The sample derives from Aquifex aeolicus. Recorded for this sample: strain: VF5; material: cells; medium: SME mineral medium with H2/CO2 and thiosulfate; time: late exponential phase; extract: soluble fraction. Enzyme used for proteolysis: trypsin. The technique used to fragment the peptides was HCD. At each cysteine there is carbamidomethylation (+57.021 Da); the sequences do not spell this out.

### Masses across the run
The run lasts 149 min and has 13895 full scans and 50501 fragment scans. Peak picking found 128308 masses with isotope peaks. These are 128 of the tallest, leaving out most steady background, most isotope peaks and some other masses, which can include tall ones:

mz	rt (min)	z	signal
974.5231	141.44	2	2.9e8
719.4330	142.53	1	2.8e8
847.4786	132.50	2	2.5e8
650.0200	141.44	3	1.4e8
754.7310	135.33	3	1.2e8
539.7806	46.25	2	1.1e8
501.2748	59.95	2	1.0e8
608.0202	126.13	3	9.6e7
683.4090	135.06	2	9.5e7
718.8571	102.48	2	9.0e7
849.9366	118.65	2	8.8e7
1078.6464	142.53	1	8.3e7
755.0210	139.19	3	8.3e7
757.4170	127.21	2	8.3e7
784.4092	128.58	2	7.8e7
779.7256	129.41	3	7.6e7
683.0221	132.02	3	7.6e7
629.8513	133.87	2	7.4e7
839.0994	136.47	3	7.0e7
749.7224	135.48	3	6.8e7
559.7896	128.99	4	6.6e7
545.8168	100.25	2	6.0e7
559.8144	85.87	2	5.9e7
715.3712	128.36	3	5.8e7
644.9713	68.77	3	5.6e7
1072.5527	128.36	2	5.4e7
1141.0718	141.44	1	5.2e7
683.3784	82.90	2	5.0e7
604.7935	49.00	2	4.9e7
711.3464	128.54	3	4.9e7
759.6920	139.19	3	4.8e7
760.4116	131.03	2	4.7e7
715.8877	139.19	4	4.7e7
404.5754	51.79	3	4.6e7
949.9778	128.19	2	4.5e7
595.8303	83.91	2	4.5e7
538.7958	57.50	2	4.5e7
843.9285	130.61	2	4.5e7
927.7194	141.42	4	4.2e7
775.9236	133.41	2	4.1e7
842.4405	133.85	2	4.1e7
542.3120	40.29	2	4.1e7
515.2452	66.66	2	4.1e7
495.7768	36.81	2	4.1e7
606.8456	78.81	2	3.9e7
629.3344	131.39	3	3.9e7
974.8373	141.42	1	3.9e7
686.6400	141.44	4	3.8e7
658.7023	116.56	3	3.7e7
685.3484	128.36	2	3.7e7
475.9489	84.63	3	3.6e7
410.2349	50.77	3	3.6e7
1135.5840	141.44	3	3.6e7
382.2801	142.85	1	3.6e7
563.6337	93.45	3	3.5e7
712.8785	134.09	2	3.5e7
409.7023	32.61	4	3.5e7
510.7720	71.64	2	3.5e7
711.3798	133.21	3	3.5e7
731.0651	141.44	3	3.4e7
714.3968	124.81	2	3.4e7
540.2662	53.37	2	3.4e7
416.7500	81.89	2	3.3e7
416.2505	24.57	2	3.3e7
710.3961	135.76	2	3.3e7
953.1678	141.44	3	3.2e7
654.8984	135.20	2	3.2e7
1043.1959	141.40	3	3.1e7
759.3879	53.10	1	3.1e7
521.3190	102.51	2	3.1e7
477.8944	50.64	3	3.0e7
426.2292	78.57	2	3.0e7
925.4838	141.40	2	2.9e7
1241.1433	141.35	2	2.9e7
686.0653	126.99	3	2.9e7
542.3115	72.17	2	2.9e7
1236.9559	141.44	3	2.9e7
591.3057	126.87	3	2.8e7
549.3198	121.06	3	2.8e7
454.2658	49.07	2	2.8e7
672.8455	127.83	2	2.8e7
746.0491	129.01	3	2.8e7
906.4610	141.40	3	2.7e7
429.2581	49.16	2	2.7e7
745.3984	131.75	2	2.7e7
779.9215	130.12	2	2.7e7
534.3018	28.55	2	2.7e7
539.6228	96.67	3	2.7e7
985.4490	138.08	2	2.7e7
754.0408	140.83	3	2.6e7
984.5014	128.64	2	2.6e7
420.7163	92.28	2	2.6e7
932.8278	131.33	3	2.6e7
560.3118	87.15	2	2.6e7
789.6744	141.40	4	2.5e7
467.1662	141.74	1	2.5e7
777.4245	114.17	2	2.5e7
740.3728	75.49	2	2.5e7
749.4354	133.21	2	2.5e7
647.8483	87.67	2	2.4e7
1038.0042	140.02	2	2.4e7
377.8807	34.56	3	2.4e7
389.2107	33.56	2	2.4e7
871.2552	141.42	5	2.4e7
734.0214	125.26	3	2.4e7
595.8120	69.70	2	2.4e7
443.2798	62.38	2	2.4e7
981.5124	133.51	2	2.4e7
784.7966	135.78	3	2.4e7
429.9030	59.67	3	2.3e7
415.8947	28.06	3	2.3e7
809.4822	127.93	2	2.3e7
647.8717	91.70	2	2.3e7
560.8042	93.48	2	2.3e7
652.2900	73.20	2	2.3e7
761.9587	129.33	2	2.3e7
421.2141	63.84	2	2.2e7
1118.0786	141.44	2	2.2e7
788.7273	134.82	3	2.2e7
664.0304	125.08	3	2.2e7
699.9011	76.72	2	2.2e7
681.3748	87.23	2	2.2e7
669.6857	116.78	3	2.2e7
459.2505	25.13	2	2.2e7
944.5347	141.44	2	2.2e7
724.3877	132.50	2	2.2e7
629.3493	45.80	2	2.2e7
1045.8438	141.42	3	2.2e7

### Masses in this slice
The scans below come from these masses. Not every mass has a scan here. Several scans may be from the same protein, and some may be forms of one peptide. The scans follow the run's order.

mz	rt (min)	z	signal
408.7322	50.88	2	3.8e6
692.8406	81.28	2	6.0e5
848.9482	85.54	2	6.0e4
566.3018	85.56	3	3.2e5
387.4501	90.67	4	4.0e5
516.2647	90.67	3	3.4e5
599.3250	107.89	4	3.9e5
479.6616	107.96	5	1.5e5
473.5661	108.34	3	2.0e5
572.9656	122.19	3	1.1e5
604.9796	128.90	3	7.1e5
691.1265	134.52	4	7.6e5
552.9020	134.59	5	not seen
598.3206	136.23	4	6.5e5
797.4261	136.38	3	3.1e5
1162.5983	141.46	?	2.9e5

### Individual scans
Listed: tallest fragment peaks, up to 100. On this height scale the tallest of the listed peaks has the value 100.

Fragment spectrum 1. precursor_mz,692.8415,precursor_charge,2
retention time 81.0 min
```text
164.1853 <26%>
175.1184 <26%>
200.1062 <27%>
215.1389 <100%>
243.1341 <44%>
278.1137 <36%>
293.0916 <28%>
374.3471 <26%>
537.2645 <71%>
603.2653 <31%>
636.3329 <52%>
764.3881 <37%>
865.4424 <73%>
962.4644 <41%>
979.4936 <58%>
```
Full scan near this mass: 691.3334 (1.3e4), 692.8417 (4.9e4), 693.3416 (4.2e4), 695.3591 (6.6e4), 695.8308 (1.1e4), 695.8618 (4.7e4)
Leading candidate: ELYNTQVENFK, probability 0.99
Explained peaks: 215.14 = a2 | 865.44 = y7 | 537.26 = y4 | 979.49 = y8 | 636.33 = y5 | 243.13 = b2 | 962.46 = y8-NH3 | 764.39 = y6 | 278.11 = int(YN)

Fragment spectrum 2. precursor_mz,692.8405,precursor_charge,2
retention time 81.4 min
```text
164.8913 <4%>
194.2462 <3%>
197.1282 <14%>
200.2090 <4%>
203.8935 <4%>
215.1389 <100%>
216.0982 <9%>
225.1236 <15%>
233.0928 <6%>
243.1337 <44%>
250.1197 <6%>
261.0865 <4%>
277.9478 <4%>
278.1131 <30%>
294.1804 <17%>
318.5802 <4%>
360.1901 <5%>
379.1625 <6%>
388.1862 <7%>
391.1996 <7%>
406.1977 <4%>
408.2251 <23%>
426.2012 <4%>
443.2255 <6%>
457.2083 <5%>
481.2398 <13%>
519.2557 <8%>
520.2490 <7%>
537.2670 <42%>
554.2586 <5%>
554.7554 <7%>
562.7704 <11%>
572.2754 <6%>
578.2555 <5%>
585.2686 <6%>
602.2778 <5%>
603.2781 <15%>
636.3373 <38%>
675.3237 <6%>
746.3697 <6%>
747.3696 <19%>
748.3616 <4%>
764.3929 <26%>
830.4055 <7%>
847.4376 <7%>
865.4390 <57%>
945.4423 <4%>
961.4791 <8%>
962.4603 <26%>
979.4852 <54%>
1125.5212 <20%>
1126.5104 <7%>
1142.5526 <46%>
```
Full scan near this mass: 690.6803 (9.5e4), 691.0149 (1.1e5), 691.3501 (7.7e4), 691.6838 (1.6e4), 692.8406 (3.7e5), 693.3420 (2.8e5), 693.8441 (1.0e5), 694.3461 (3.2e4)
The same precursor as scan 1 and at about the same time. Shared peaks include scan 1's b2, y4, y5, y6, y7 and y8.
Leading candidate: ELYNTQVENFK, probability 0.99
Explained peaks: 215.14 = a2 | 865.44 = y7 | 979.49 = y8 | 1142.55 = y9 | 243.13 = b2 | 537.27 = y4 | 636.34 = y5 | 278.11 = int(YN) | 962.46 = y8-NH3 | 764.39 = y6 | 408.23 = y3 | 1125.52 = y9-NH3 | 747.37 = y6-NH3 | 294.18 = y2 | 225.12 = b2-H2O | 603.28 = b5-H2O | 481.24 = y8-H2O^2 | 562.77 = y9-H2O^2 | 216.10 = int(NT) | 519.26 = y4-H2O | 961.48 = y8-H2O | 847.44 = y7-H2O | 391.20 = y3-NH3 | 830.41 = b7-H2O | 388.19 = b3-H2O | 250.12 = int(YN-CO) | 443.23 = int(NTQV) | 379.16 = int(YNT) | 406.20 = b3

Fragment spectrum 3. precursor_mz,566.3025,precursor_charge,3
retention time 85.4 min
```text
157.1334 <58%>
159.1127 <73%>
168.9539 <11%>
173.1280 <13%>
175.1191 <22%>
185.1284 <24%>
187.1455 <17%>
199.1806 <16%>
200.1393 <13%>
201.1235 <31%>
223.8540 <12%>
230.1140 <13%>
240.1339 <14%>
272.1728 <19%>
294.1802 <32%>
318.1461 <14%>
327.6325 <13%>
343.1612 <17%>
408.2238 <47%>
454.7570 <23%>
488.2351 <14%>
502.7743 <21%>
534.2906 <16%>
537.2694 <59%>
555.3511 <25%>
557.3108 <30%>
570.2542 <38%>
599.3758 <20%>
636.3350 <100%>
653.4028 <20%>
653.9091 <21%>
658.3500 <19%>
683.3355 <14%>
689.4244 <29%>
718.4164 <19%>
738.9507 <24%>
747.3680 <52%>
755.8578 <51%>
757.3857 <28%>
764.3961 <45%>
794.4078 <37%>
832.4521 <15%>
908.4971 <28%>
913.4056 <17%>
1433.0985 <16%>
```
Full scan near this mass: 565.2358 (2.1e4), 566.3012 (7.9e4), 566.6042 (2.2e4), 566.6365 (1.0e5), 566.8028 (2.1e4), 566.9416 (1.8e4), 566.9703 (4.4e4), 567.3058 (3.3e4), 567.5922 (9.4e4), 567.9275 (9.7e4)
Relative to scan 1, this peptide measures about 312.22 Da heavier. Recurring here: scan 1's y4, y5 and y6. Moved by the same mass: that scan's b2 to 555.35 (b5 here).
Leading candidate: ALKELYNTQVENFK, probability 0.99
Explained peaks: 636.34 = y5 | 537.27 = y4 | 157.13 = a2 | 747.37 = y6-NH3 | 408.22 = y3 | 764.40 = y6 | 294.18 = y2 | 555.35 = b5 | 185.13 = b2 | 718.42 = b6 | 343.16 = int(VEN) | 534.29 = int(KELY) | 832.45 = b7

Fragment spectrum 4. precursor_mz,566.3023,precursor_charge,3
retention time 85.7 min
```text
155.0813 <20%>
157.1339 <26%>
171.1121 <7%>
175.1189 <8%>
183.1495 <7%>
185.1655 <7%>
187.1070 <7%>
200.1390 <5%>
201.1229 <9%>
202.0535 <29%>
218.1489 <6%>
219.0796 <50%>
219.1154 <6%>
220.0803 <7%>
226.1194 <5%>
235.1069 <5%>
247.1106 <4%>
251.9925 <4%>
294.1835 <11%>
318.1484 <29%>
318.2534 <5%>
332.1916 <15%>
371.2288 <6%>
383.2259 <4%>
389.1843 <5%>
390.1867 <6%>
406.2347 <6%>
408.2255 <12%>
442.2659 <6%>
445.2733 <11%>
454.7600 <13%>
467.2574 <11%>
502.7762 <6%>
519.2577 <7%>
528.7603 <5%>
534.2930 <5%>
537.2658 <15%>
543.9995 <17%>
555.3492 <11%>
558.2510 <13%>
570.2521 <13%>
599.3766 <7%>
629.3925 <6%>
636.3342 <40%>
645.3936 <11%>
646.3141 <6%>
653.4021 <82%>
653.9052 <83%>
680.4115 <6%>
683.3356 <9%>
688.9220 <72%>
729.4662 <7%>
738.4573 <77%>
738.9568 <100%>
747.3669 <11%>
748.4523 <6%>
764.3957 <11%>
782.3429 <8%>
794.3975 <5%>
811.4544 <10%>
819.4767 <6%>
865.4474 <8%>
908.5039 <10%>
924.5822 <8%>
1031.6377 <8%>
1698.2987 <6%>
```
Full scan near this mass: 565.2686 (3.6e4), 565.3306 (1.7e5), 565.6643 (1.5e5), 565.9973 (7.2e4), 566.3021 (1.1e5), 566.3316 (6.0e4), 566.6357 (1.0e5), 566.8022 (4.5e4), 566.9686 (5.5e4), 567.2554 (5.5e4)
Same precursor as scan 3 and at about the same time. Shared peaks include that scan's b5, y2, y3, y4, y5 and y6.
Leading candidate: ALKELYNTQVENFK, probability 0.99
Explained peaks: 636.33 = y5 | 157.13 = a2 | 537.27 = y4 | 408.23 = y3 | 294.18 = y2 | 555.35 = b5 | 467.26 = b8^2 | 764.40 = y6 | 747.37 = y6-NH3 | 865.45 = y7 | 519.26 = y4-H2O | 442.27 = b4

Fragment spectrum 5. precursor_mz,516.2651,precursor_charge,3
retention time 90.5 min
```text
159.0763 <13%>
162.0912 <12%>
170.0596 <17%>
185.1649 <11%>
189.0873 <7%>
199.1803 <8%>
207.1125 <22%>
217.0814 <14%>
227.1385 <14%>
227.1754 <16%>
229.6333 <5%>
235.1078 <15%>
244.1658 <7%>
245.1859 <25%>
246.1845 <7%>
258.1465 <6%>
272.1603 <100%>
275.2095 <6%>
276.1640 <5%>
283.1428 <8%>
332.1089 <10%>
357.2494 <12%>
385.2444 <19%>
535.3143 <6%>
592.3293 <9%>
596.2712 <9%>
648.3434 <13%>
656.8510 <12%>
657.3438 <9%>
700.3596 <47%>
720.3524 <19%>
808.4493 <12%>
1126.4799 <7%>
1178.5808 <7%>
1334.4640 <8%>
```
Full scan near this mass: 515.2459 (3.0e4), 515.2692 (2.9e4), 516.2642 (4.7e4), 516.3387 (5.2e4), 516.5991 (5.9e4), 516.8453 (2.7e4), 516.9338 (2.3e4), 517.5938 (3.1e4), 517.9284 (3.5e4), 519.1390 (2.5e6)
Leading candidate: FSEDFLKEEFKK, probability 0.99
Explained peaks: 700.36 = y11^2 | 207.11 = a2 | 235.11 = b2 | 656.85 = y10^2 | 808.45 = y6 | 332.11 = int(SED) | 592.33 = y9^2 | 275.21 = y2 | 276.16 = y4^2

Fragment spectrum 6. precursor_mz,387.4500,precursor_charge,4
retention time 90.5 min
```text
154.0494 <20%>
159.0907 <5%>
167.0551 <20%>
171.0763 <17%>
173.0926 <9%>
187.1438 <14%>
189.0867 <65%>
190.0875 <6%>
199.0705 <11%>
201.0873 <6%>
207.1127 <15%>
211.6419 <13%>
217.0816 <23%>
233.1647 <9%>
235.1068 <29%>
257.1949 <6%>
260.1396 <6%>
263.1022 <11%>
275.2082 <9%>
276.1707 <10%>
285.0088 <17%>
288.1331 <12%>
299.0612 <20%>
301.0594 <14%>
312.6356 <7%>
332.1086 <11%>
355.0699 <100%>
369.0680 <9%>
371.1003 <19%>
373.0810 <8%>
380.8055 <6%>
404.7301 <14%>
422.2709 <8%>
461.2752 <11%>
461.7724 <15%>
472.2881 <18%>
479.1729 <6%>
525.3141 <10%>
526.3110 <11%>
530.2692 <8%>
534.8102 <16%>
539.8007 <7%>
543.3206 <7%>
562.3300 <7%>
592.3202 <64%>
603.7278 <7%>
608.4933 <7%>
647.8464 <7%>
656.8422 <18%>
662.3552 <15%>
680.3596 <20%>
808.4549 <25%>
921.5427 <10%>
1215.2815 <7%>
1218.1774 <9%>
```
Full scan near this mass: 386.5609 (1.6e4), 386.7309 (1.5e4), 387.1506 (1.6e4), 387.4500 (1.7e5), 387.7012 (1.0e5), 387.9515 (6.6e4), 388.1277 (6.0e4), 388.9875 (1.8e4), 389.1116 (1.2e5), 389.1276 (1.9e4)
Same neutral mass as scan 5, at another charge and at about the same time. Shared peaks include scan 5's b2, y2, y6, y9^2 and y10^2.
Leading candidate: FSEDFLKEEFKK, probability 0.99
Explained peaks: 592.32 = y9^2 | 235.11 = b2 | 808.45 = y6 | 680.36 = y5 | 656.84 = y10^2 | 534.81 = y8^2 | 207.11 = a2 | 662.36 = y5-H2O | 404.73 = y6^2 | 211.64 = y3^2 | 332.11 = int(SED) | 461.28 = y7^2 | 921.54 = y7 | 275.21 = y2 | 422.27 = y3 | 647.85 = y10-H2O^2 | 479.17 = b4 | 257.19 = y2-H2O

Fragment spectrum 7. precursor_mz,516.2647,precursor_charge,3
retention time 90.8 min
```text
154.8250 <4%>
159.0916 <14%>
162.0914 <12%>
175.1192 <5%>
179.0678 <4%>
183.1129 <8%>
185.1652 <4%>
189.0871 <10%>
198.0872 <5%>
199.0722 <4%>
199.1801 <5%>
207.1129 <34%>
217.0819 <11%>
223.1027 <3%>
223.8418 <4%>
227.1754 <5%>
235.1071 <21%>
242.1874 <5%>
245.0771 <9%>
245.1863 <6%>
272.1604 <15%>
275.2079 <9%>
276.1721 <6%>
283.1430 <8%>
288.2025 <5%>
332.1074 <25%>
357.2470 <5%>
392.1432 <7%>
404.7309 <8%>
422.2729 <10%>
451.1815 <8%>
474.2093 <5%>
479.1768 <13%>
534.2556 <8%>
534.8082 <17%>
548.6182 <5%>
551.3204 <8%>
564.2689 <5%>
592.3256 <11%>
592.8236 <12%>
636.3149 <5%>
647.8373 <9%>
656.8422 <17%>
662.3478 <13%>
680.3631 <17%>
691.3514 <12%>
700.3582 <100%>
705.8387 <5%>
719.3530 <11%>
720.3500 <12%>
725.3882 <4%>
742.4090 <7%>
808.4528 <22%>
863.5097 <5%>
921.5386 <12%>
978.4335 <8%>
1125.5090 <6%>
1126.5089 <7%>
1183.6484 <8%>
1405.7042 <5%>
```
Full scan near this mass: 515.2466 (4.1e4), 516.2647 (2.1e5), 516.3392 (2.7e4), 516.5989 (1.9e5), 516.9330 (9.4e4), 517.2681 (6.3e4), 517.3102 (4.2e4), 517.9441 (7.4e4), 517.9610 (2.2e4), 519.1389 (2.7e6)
Same precursor as scan 5 and at about the same time. Shared peaks include scan 5's b2, y2, y6, y9^2, y10^2 and y11^2.
Leading candidate: FSEDFLKEEFKK, probability 0.99
Explained peaks: 700.36 = y11^2 | 207.11 = a2 | 332.11 = int(SED) | 808.45 = y6 | 235.11 = b2 | 680.36 = y5 | 656.84 = y10^2 | 534.81 = y8^2 | 662.35 = y5-H2O | 479.18 = b4 | 691.35 = y11-H2O^2 | 921.54 = y7 | 592.82 = y9^2+i | 217.08 = int(SE) | 592.33 = y9^2 | 189.09 = int(SE-CO) | 422.27 = y3 | 647.84 = y10-H2O^2 | 245.08 = int(ED) | 275.21 = y2 | 551.32 = y4 | 404.73 = y6^2 | 451.18 = a4 | 534.26 = int(KEEF) | 392.14 = int(EDF) | 1126.51 = b9+i | 1125.51 = b9 | 276.17 = int(FK) | 242.19 = int(LK) | 199.07 = int(SE-H2O)

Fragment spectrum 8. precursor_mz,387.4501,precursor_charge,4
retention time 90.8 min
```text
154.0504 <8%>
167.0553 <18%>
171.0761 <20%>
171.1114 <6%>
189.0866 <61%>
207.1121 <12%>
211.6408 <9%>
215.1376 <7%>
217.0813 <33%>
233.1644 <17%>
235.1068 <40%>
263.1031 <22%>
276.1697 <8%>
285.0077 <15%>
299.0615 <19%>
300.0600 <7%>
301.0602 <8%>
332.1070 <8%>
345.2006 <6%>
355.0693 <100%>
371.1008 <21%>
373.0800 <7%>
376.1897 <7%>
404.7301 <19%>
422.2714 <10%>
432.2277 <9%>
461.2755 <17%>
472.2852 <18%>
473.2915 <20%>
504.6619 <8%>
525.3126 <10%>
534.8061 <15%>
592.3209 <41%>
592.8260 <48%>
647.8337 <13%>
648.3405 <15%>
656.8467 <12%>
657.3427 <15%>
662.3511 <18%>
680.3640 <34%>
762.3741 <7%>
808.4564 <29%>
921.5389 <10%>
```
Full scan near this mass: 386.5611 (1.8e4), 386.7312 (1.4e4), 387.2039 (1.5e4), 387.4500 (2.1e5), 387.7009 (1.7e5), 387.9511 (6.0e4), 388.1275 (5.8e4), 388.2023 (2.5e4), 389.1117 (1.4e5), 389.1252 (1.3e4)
The same precursor as scan 6 and at about the same time. Recurring here: that scan's y5, y6, y6^2, y7, y7^2, y8^2, y9^2 and y10^2.
Leading candidate: FSEDFLKEEFKK, probability 0.99
Explained peaks: 592.83 = y9^2+i | 592.32 = y9^2 | 235.11 = b2 | 680.36 = y5 | 808.46 = y6 | 404.73 = y6^2 | 662.35 = y5-H2O | 461.28 = y7^2 | 657.34 = y10^2+i | 534.81 = y8^2 | 648.34 = y10-H2O^2+i | 647.83 = y10-H2O^2 | 656.85 = y10^2 | 207.11 = a2 | 921.54 = y7 | 422.27 = y3 | 211.64 = y3^2 | 332.11 = int(SED)

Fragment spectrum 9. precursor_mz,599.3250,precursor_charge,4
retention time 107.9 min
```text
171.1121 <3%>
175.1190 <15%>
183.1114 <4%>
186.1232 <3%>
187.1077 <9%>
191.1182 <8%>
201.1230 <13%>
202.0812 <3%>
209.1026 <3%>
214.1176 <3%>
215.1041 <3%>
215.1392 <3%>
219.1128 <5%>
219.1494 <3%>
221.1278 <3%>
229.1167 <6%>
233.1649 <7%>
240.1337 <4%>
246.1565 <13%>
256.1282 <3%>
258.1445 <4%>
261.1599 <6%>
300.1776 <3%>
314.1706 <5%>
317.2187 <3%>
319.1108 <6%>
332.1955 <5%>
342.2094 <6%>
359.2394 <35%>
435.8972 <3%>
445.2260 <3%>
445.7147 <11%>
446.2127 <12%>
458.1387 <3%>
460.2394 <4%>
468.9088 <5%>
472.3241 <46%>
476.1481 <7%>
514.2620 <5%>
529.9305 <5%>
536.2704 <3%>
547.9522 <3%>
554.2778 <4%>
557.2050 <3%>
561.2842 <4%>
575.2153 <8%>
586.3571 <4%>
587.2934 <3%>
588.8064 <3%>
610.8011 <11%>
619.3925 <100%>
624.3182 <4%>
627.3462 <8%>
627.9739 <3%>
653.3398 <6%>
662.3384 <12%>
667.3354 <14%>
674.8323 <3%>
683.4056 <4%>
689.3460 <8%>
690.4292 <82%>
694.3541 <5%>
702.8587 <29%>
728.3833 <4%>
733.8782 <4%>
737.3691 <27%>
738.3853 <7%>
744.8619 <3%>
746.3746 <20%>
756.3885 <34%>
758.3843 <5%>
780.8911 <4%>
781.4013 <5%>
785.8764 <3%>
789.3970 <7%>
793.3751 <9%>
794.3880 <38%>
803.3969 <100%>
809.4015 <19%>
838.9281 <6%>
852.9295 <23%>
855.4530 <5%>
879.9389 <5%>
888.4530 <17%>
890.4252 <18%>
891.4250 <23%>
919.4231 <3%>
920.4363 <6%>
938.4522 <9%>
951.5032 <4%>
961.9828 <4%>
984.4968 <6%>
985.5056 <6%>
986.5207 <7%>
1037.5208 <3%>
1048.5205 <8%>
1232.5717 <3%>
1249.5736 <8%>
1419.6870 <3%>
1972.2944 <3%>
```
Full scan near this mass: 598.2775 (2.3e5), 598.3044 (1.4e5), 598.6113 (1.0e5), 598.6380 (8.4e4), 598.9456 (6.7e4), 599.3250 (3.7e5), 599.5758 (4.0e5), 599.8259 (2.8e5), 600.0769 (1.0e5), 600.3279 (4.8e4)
Leading candidate: VEKPKEEAHGDLASNVAFLLAR, probability 0.99
Explained peaks: 619.39 = y5 | 803.40 = b15^2 | 690.43 = y6 | 472.32 = y4 | 794.39 = b15-H2O^2 | 359.24 = y3 | 702.86 = b13^2 | 737.37 = b14-H2O^2 | 852.93 = b16^2 | 746.37 = b14^2 | 888.45 = b17^2 | 175.12 = y1 | 667.34 = b12^2 | 246.16 = y2 | 201.12 = a2 | 610.80 = b11^2 | 191.12 = int(AF-CO) | 233.16 = int(FL-CO) | 342.21 = y3-NH3 | 261.16 = int(FL) | 229.12 = b2 | 219.11 = int(AF) | 879.94 = b17-NH3^2 | 332.20 = int(AFL) | 468.91 = b13^3 | 961.98 = b18^2 | 240.13 = int(EK-H2O) | 258.14 = int(EK) | 202.08 = int(SN) | 186.12 = int(NV-CO) | 214.12 = int(NV) | 171.11 = int(VA) | 445.23 = b12^3 | 209.10 = int(AH)

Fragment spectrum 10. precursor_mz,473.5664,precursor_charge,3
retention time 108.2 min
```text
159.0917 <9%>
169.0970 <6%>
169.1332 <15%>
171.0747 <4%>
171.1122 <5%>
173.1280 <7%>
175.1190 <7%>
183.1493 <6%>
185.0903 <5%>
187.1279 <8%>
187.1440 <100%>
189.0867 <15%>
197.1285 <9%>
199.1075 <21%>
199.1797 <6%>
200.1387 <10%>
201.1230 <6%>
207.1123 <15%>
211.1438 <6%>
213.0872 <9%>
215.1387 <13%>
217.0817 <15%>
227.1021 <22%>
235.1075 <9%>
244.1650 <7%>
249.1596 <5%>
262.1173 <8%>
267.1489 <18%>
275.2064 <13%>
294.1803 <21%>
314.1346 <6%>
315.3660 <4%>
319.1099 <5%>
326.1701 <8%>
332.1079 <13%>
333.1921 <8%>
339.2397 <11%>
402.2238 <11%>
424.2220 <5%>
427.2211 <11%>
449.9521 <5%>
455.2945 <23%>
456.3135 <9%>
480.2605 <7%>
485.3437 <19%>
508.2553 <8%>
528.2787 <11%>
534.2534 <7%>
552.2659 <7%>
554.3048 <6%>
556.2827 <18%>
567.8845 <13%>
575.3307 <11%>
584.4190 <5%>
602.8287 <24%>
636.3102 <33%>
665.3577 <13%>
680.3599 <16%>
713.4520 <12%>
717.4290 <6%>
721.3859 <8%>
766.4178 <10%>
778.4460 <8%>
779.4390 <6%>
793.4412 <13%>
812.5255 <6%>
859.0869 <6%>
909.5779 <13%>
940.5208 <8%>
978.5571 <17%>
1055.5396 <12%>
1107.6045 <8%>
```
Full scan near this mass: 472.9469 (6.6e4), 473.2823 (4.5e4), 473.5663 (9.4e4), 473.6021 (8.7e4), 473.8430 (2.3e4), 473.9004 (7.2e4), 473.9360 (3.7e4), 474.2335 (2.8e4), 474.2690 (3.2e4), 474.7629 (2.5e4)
Compared with scan 6, this peptide measures about 128.09 Da lighter. Recurring here: that scan's b2. Shifted by that mass, divided by the ion's charge: that scan's y3 to 294.18 (y2 here), y5 to 552.27 (y4 here), y6 to 680.36 (y5 here), y7 to 793.44 (y6 here), y9^2 to 528.28 (y8^2 here).
Leading candidate: FSEDFLKEEFK, probability 0.99
Explained peaks: 636.31 = y10^2 | 294.18 = y2 | 680.36 = y5 | 207.11 = a2 | 793.44 = y6 | 1055.54 = y8 | 528.28 = y8^2 | 235.11 = b2 | 940.52 = y7 | 552.27 = y4 | 534.25 = y4-H2O
Probably mixed in: TIPESIINEFKK [z=3] - 215.14 = b2 | 275.21 = y2 | 665.36 = y5 | 778.45 = y6 | 978.56 = y8 | 1107.60 = y9

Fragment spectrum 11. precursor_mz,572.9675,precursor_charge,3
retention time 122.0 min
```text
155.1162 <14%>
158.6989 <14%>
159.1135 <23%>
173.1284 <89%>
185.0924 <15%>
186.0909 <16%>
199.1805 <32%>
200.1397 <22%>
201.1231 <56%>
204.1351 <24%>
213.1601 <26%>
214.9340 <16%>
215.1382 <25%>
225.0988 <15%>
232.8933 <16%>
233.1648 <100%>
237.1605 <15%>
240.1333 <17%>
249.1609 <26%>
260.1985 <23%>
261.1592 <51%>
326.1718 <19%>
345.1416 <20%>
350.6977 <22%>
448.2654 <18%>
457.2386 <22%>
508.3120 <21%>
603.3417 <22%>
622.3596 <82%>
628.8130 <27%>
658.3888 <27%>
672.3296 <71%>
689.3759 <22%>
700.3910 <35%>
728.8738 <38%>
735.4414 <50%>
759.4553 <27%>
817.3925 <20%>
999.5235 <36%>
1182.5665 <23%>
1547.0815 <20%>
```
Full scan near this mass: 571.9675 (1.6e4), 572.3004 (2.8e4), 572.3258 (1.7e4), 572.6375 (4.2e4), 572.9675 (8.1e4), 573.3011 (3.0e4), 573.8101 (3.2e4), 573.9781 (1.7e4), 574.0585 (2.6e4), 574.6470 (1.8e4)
Leading candidate: FLLSGEAYFKEDLGK, probability 0.99
Explained peaks: 233.16 = a2 | 672.33 = y12^2 | 261.16 = b2 | 728.87 = y13^2 | 999.52 = y8 | 628.81 = y11^2 | 204.14 = y2 | 1182.57 = y10-NH3 | 159.11 = y3^2 | 345.14 = int(SGEA)
Probably mixed in: TVKETEEYINTFLK [z=3] - 201.12 = b2 | 260.20 = y2 | 508.31 = y4 | 622.36 = y5 | 735.44 = y6 | 817.39 = b7

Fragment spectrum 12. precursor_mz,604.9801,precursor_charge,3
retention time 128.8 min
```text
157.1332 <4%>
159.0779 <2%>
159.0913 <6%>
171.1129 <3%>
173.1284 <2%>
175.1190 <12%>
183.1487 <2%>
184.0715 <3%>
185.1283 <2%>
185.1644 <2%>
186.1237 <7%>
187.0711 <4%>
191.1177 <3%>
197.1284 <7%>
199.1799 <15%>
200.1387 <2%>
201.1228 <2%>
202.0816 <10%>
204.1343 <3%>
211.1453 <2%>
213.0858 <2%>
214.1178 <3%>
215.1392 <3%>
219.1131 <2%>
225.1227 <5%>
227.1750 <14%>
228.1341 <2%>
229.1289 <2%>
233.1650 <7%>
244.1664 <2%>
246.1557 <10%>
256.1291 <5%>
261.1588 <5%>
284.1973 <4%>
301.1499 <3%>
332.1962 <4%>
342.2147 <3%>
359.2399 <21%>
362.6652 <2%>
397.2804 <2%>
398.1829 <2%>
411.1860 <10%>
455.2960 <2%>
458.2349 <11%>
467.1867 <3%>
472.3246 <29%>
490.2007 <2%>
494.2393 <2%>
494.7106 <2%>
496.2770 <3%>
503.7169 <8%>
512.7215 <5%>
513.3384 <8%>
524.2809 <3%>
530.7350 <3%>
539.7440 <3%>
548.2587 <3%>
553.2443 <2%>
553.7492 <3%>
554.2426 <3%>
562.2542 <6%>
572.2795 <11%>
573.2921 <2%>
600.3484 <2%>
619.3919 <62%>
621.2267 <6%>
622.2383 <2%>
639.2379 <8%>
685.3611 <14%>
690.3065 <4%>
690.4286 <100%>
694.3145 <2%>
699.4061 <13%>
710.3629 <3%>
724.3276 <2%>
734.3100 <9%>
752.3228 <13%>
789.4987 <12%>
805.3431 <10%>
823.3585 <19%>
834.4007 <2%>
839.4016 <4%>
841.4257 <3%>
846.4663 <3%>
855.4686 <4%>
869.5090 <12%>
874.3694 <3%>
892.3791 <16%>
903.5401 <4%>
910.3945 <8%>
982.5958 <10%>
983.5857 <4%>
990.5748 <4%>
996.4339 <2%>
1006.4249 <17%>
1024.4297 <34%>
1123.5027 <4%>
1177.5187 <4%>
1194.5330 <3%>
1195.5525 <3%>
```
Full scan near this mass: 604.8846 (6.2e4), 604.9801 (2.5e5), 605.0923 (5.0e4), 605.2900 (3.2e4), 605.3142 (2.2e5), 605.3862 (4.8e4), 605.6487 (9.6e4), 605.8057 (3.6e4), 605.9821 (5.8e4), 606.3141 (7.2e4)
Compared with scan 9, this peptide measures about 581.35 Da lighter. Recurring here: that scan's y1, y2, y3, y4, y5 and y6. Shifted by that mass, divided by the ion's charge: scan 9's b15^2 to 512.72 (b10^2 here), b16^2 to 562.25 (b11^2 here).
Leading candidate: EEAHGDLASNVAFLLAR, probability 0.99
Explained peaks: 690.43 = y6 | 619.39 = y5 | 1024.43 = b10 | 472.32 = y4 | 359.24 = y3 | 823.36 = b8 | 1006.42 = b10-H2O | 892.38 = b9-H2O | 752.32 = b7 | 175.12 = y1 | 789.50 = y7 | 202.08 = int(SN) | 805.34 = b8-H2O | 246.16 = y2 | 734.31 = b7-H2O | 639.24 = b6 | 910.39 = b9 | 503.72 = b10-H2O^2 | 233.17 = int(FL-CO) | 186.12 = int(NV-CO) | 621.23 = b6-H2O | 562.25 = b11^2 | 512.72 = b10^2 | 261.16 = int(FL) | 157.13 = int(LA-CO) | 903.54 = y8 | 332.20 = int(AFL) | 1177.52 = b12-NH3 | 990.57 = y9 | 1123.50 = b11 | 467.19 = b4 | 1194.53 = b12 | 184.07 = int(SN-H2O) | 214.12 = int(NV) | 342.21 = y3-NH3 | 171.11 = int(VA) | 301.15 = int(SNV) | 191.12 = int(AF-CO) | 996.43 = a10 | 229.13 = y2-NH3 | 159.08 = int(AS) | 185.13 = int(LA) | 455.30 = y4-NH3 | 724.33 = a7 | 219.11 = int(AF) | 553.24 = b11-H2O^2
Probably mixed in: LLLGIGEPLVGK [z=2] - 204.13 = y2 | 227.18 = b2 | 397.28 = b4 | 513.34 = y5 | 699.41 = y7 | 869.51 = y9 | 982.60 = y10

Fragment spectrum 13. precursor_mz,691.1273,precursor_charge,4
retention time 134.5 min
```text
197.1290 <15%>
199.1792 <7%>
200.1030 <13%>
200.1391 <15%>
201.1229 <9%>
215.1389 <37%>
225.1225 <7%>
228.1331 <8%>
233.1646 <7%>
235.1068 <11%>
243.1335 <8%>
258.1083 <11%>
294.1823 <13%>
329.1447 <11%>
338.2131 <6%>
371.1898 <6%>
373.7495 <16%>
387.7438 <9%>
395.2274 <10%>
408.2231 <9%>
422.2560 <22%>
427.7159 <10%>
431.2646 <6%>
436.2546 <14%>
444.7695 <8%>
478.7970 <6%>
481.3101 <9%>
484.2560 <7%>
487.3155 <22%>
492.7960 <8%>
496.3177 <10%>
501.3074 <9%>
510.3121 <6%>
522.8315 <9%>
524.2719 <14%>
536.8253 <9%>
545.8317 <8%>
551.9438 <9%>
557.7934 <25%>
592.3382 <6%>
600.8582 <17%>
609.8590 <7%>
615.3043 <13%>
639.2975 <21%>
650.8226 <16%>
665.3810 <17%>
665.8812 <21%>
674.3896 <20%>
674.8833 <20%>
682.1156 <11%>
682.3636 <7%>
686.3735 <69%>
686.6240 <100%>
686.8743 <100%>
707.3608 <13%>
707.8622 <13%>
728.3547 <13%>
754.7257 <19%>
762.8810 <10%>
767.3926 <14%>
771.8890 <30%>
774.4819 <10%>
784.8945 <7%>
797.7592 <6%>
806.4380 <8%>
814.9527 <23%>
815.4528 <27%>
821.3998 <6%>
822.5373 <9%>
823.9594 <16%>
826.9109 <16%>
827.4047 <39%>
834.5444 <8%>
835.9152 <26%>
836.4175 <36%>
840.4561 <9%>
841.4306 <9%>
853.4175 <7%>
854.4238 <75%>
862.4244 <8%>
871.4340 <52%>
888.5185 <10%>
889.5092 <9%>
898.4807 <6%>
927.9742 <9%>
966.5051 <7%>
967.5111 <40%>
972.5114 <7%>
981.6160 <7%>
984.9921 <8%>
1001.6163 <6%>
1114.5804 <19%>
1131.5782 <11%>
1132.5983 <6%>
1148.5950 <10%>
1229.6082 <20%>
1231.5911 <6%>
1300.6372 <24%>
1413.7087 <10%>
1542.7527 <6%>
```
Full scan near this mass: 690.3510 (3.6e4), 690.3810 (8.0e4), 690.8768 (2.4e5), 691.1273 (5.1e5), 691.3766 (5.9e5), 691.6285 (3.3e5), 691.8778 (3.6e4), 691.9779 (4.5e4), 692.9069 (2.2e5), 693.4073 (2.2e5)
Leading candidate: ELKKPPVNIAQELADFLSKDETFK picked at isotope +1, probability 0.99
Explained peaks: 686.87 = p-NH3^4+i | 686.62 = p-NH3^4 | 854.42 = y7 | 686.37 = p-H2O^4 | 871.43 = y15^2 | 967.51 = y8 | 827.40 = y14-NH3^2 | 215.14 = a2 | 836.42 = y7-H2O | 771.89 = y13^2 | 815.45 = b15-NH3^2 | 835.92 = y14^2 | 557.79 = y9^2 | 1300.64 = y11 | 814.95 = b15-H2O^2 | 639.30 = y5 | 665.88 = b12-NH3^2 | 1229.61 = y10 | 674.39 = b12^2 | 1114.58 = y9 | 754.73 = y20^3 | 665.38 = b18^3 | 600.86 = b11-H2O^2 | 826.91 = y14-H2O^2 | 650.82 = y11^2 | 823.96 = b15^2 | 200.14 = int(NI-CO) | 197.13 = int(PV) | 767.39 = y6 | 524.27 = y4 | 707.86 = y12^2+i | 707.36 = y12^2 | 200.10 = int(AQ) | 294.18 = y2 | 615.30 = y10^2 | 1131.58 = y20^2 | 258.11 = int(QE) | 329.14 = int(AQE) | 395.23 = y3 | 888.52 = b8-H2O | 427.72 = y7^2 | 1413.71 = y12 | 774.48 = b7-H2O | 762.88 = y13-H2O^2 | 501.31 = b9-H2O^2 | 481.31 = b4-H2O | 889.51 = b8-NH3 | 536.83 = b10-H2O^2 | 927.97 = y16^2 | 387.74 = b7-H2O^2 | 408.22 = int(PPVN) | 201.12 = int(LS) | 984.99 = y17^2 | 243.13 = b2 | 862.42 = y15-H2O^2 | 545.83 = b10^2 | 444.77 = b8-H2O^2 | 228.13 = int(NI) | 609.86 = b11^2 | 225.12 = b2-H2O | 484.26 = y8^2 | 510.31 = b9^2 | 338.21 = b6-H2O^2 | 1542.75 = y13 | 371.19 = int(QEL) | 1001.62 = b9-H2O

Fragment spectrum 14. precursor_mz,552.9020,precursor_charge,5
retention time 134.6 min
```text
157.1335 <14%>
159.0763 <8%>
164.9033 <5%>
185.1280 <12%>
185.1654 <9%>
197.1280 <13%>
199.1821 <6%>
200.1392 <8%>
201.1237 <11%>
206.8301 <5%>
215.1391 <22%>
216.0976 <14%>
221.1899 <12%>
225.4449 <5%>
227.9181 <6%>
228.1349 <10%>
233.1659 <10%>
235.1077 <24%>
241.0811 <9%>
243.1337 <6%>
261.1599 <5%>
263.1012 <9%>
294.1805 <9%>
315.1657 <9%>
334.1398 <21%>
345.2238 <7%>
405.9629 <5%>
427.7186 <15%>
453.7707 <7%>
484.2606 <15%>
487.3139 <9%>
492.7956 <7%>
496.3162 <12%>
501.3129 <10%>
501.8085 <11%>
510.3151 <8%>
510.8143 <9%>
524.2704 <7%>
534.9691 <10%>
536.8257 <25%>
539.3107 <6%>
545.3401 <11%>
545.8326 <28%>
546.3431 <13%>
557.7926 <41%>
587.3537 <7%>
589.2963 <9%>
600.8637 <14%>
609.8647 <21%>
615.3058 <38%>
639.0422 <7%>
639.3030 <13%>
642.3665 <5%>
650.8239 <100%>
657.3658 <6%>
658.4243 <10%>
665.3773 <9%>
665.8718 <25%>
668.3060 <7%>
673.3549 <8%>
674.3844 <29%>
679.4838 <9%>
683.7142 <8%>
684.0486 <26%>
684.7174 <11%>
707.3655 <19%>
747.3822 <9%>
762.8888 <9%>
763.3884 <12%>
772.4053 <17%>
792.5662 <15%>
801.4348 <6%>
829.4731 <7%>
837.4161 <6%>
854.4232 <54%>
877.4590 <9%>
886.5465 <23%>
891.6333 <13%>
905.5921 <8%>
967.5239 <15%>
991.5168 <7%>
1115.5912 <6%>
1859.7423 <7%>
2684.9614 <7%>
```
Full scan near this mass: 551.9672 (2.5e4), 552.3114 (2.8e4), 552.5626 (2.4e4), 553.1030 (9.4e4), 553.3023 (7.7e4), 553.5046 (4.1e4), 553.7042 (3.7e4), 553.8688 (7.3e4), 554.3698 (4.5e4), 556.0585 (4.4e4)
Leading candidate: ELKKPPVNIAQELADFLSKDETFK, probability 0.99
Explained peaks: 650.82 = y11^2 | 854.42 = y7 | 557.79 = y9^2 | 615.31 = y10^2 | 674.38 = b12^2 | 545.83 = b10^2 | 536.83 = b10-H2O^2 | 665.87 = b12-NH3^2 | 235.11 = int(DF-CO) | 215.14 = a2 | 334.14 = int(ADF) | 609.86 = b11^2 | 707.37 = y12^2 | 427.72 = y7^2 | 484.26 = y8^2 | 600.86 = b11-H2O^2 | 157.13 = int(IA-CO) | 197.13 = int(PV) | 639.30 = y5 | 185.13 = int(IA) | 763.39 = y13-H2O^2+i | 201.12 = int(LS) | 501.31 = b9-H2O^2 | 228.13 = int(NI) | 233.17 = int(FL-CO) | 510.81 = b9^2+i | 294.18 = y2 | 263.10 = int(DF) | 762.89 = y13-H2O^2 | 510.32 = b9^2 | 200.14 = int(NI-CO) | 453.77 = b8^2 | 524.27 = y4 | 243.13 = b2 | 261.16 = int(FL)

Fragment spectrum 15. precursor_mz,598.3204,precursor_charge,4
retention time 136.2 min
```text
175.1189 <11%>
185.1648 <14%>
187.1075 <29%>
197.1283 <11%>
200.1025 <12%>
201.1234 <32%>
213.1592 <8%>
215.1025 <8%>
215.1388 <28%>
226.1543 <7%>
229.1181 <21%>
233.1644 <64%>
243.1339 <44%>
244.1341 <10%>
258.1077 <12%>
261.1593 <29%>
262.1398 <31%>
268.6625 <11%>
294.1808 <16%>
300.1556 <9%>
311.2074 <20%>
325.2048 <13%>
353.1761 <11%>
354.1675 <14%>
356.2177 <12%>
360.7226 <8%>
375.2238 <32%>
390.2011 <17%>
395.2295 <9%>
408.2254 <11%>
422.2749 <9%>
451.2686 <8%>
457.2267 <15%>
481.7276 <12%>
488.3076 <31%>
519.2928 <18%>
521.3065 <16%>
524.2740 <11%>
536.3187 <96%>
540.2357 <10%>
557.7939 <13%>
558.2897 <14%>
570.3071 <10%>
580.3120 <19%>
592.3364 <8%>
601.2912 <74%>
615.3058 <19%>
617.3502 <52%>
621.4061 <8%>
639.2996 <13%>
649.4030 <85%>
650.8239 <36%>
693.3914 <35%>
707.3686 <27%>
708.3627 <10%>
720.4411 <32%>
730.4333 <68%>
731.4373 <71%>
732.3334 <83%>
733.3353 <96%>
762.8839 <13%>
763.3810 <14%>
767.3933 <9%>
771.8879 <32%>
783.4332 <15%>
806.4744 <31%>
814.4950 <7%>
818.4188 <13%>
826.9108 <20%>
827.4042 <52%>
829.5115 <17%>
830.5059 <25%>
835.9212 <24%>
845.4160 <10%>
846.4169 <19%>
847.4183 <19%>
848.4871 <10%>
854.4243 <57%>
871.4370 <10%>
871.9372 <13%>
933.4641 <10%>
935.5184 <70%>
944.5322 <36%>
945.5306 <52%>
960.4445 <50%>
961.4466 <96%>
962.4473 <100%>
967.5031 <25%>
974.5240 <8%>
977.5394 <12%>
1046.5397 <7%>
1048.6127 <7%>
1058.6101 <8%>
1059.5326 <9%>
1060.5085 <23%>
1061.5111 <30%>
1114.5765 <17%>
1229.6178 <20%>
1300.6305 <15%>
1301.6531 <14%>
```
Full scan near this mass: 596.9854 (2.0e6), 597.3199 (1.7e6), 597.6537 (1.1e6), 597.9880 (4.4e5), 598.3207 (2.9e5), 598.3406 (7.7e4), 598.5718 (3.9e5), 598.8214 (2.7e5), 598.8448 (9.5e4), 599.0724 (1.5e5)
Against scan 14, the neutral mass is about 370.22 Da lighter. Shared peaks include that scan's y2, y4, y5, y7, y9^2, y10^2, y11^2 and y12^2. Moved by the same mass, divided by the ion's charge: that scan's b8^2 to 268.66 (b5^2 here), b9^2 to 325.20 (b6^2 here), b10^2 to 360.72 (b7^2 here).
Leading candidate: KPPVNIAQELADFLSKDETFK, probability 0.99
Explained peaks: 536.32 = b5 | 649.40 = b6 | 854.42 = y7 | 827.40 = y14-NH3^2 | 650.82 = y11^2 | 720.44 = b7 | 771.89 = y13^2 | 707.37 = y12^2 | 967.50 = y8 | 835.92 = y14^2 | 826.91 = y14-H2O^2 | 1229.62 = y10 | 615.31 = y10^2 | 519.29 = b5-NH3 | 1114.58 = y9 | 294.18 = y2 | 521.31 = int(PPVNI) | 1300.63 = y11 | 763.38 = y13-NH3^2 | 325.20 = b6^2 | 557.79 = y9^2 | 871.94 = y15^2+i | 639.30 = y5 | 762.88 = y13-H2O^2 | 977.54 = b9 | 524.27 = y4 | 268.66 = b5^2 | 408.23 = int(PPVN) | 848.49 = b8 | 871.44 = y15^2 | 395.23 = y3 | 422.27 = b4 | 300.16 = int(LAD) | 767.39 = y6 | 621.41 = a6 | 360.72 = b7^2 | 226.15 = b2
Probably mixed in: VRTEDMLDVIEILDK [z=3] - 262.14 = y2 | 375.22 = y3 | 488.31 = y4 | 601.29 = b5 | 617.35 = y5 | 730.43 = y6 | 732.33 = b6 | 845.42 = b7 | 944.53 = y8 | 960.44 = b8

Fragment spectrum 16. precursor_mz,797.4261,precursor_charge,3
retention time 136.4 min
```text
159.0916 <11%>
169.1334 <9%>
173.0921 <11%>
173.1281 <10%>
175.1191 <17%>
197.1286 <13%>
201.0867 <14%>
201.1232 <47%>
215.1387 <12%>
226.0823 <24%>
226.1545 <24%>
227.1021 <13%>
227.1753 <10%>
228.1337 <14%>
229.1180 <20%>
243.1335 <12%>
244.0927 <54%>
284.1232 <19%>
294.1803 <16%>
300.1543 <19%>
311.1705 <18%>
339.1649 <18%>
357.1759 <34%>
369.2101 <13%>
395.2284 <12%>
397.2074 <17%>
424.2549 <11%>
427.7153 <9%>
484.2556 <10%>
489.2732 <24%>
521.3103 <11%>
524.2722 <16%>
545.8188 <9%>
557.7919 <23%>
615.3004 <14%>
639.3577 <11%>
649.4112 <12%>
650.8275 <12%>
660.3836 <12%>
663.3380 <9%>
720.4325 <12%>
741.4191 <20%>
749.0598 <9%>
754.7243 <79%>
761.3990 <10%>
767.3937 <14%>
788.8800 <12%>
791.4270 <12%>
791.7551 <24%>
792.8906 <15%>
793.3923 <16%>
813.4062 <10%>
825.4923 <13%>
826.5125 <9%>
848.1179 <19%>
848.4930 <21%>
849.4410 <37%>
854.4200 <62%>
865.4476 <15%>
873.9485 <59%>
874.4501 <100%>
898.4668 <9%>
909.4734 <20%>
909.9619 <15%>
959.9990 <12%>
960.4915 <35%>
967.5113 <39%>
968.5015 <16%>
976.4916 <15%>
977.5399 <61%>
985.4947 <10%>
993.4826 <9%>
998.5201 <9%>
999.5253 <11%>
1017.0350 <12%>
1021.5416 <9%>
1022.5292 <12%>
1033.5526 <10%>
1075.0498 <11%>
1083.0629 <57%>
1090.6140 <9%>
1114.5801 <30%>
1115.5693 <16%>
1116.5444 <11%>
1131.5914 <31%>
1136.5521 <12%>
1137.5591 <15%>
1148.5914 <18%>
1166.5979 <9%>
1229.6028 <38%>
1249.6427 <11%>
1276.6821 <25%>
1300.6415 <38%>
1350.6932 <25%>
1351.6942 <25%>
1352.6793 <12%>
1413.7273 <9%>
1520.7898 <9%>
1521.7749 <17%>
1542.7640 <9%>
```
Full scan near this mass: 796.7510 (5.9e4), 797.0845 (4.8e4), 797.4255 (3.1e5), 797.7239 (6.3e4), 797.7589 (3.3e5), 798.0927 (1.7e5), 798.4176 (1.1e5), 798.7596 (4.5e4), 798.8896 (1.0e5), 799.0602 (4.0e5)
The same neutral mass as scan 15, in a different charge state and at about the same time. The peaks in common include scan 15's y7, y8, y9, y9^2, y10, y10^2, y11 and y11^2.
Leading candidate: KPPVNIAQELADFLSKDETFK, probability 0.99
Explained peaks: 754.72 = y20^3 | 854.42 = y7 | 977.54 = b9 | 1083.06 = y19^2 | 967.51 = y8 | 1300.64 = y11 | 1229.60 = y10 | 1131.59 = y20^2 | 1114.58 = y9 | 1276.68 = b12 | 226.15 = b2 | 489.27 = b9^2 | 791.76 = p-NH3^3 | 557.79 = y9^2 | 848.49 = b8 | 300.15 = int(LAD) | 311.17 = int(PVN) | 294.18 = y2 | 524.27 = y4 | 976.49 = y17-NH3^2 | 615.30 = y10^2 | 767.39 = y6 | 720.43 = b7 | 650.83 = y11^2 | 395.23 = y3 | 791.43 = p-H2O^3 | 649.41 = b6 | 521.31 = int(PPVNI) | 424.25 = int(PVNI) | 484.26 = y8^2 | 998.52 = b18^2 | 1413.73 = y12 | 1090.61 = b10 | 1542.76 = y13 | 545.82 = b10^2 | 427.72 = y7^2
Probably mixed in: ENLITAPEGITLDEAEEIFRK [z=3] - 244.09 = b2 | 357.18 = b3 | 1136.55 = y9 | 1249.64 = y10 | 1350.69 = y11 | 1520.79 = y13

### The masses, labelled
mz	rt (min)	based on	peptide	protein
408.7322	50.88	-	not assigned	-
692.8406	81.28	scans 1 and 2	ELYNTQVENFK	argS
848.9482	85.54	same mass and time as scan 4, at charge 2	ALKELYNTQVENFK	argS
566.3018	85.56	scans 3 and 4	ALKELYNTQVENFK	argS
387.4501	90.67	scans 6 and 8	FSEDFLKEEFKK	argS
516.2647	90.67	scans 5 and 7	FSEDFLKEEFKK	argS
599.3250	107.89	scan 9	VEKPKEEAHGDLASNVAFLLAR	argS
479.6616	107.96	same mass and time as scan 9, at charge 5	VEKPKEEAHGDLASNVAFLLAR	argS
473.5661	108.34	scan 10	FSEDFLKEEFK	argS
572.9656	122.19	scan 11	FLLSGEAYFKEDLGK	argS
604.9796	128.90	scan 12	EEAHGDLASNVAFLLAR	argS
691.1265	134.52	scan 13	ELKKPPVNIAQELADFLSKDETFK picked at isotope +1	argS
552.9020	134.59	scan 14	ELKKPPVNIAQELADFLSKDETFK	argS
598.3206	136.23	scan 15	KPPVNIAQELADFLSKDETFK	argS
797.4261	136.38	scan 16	KPPVNIAQELADFLSKDETFK	argS
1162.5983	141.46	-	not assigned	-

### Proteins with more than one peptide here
- Scans 1, 2, 3, 4, 5, 6, 7, 8, 9, 10, 11, 12, 13, 14, 15 and 16: 9 peptides of Arginine--tRNA ligase (argS, O67068). These scans cover residues 12-71 and 84-110 of its 583 residues.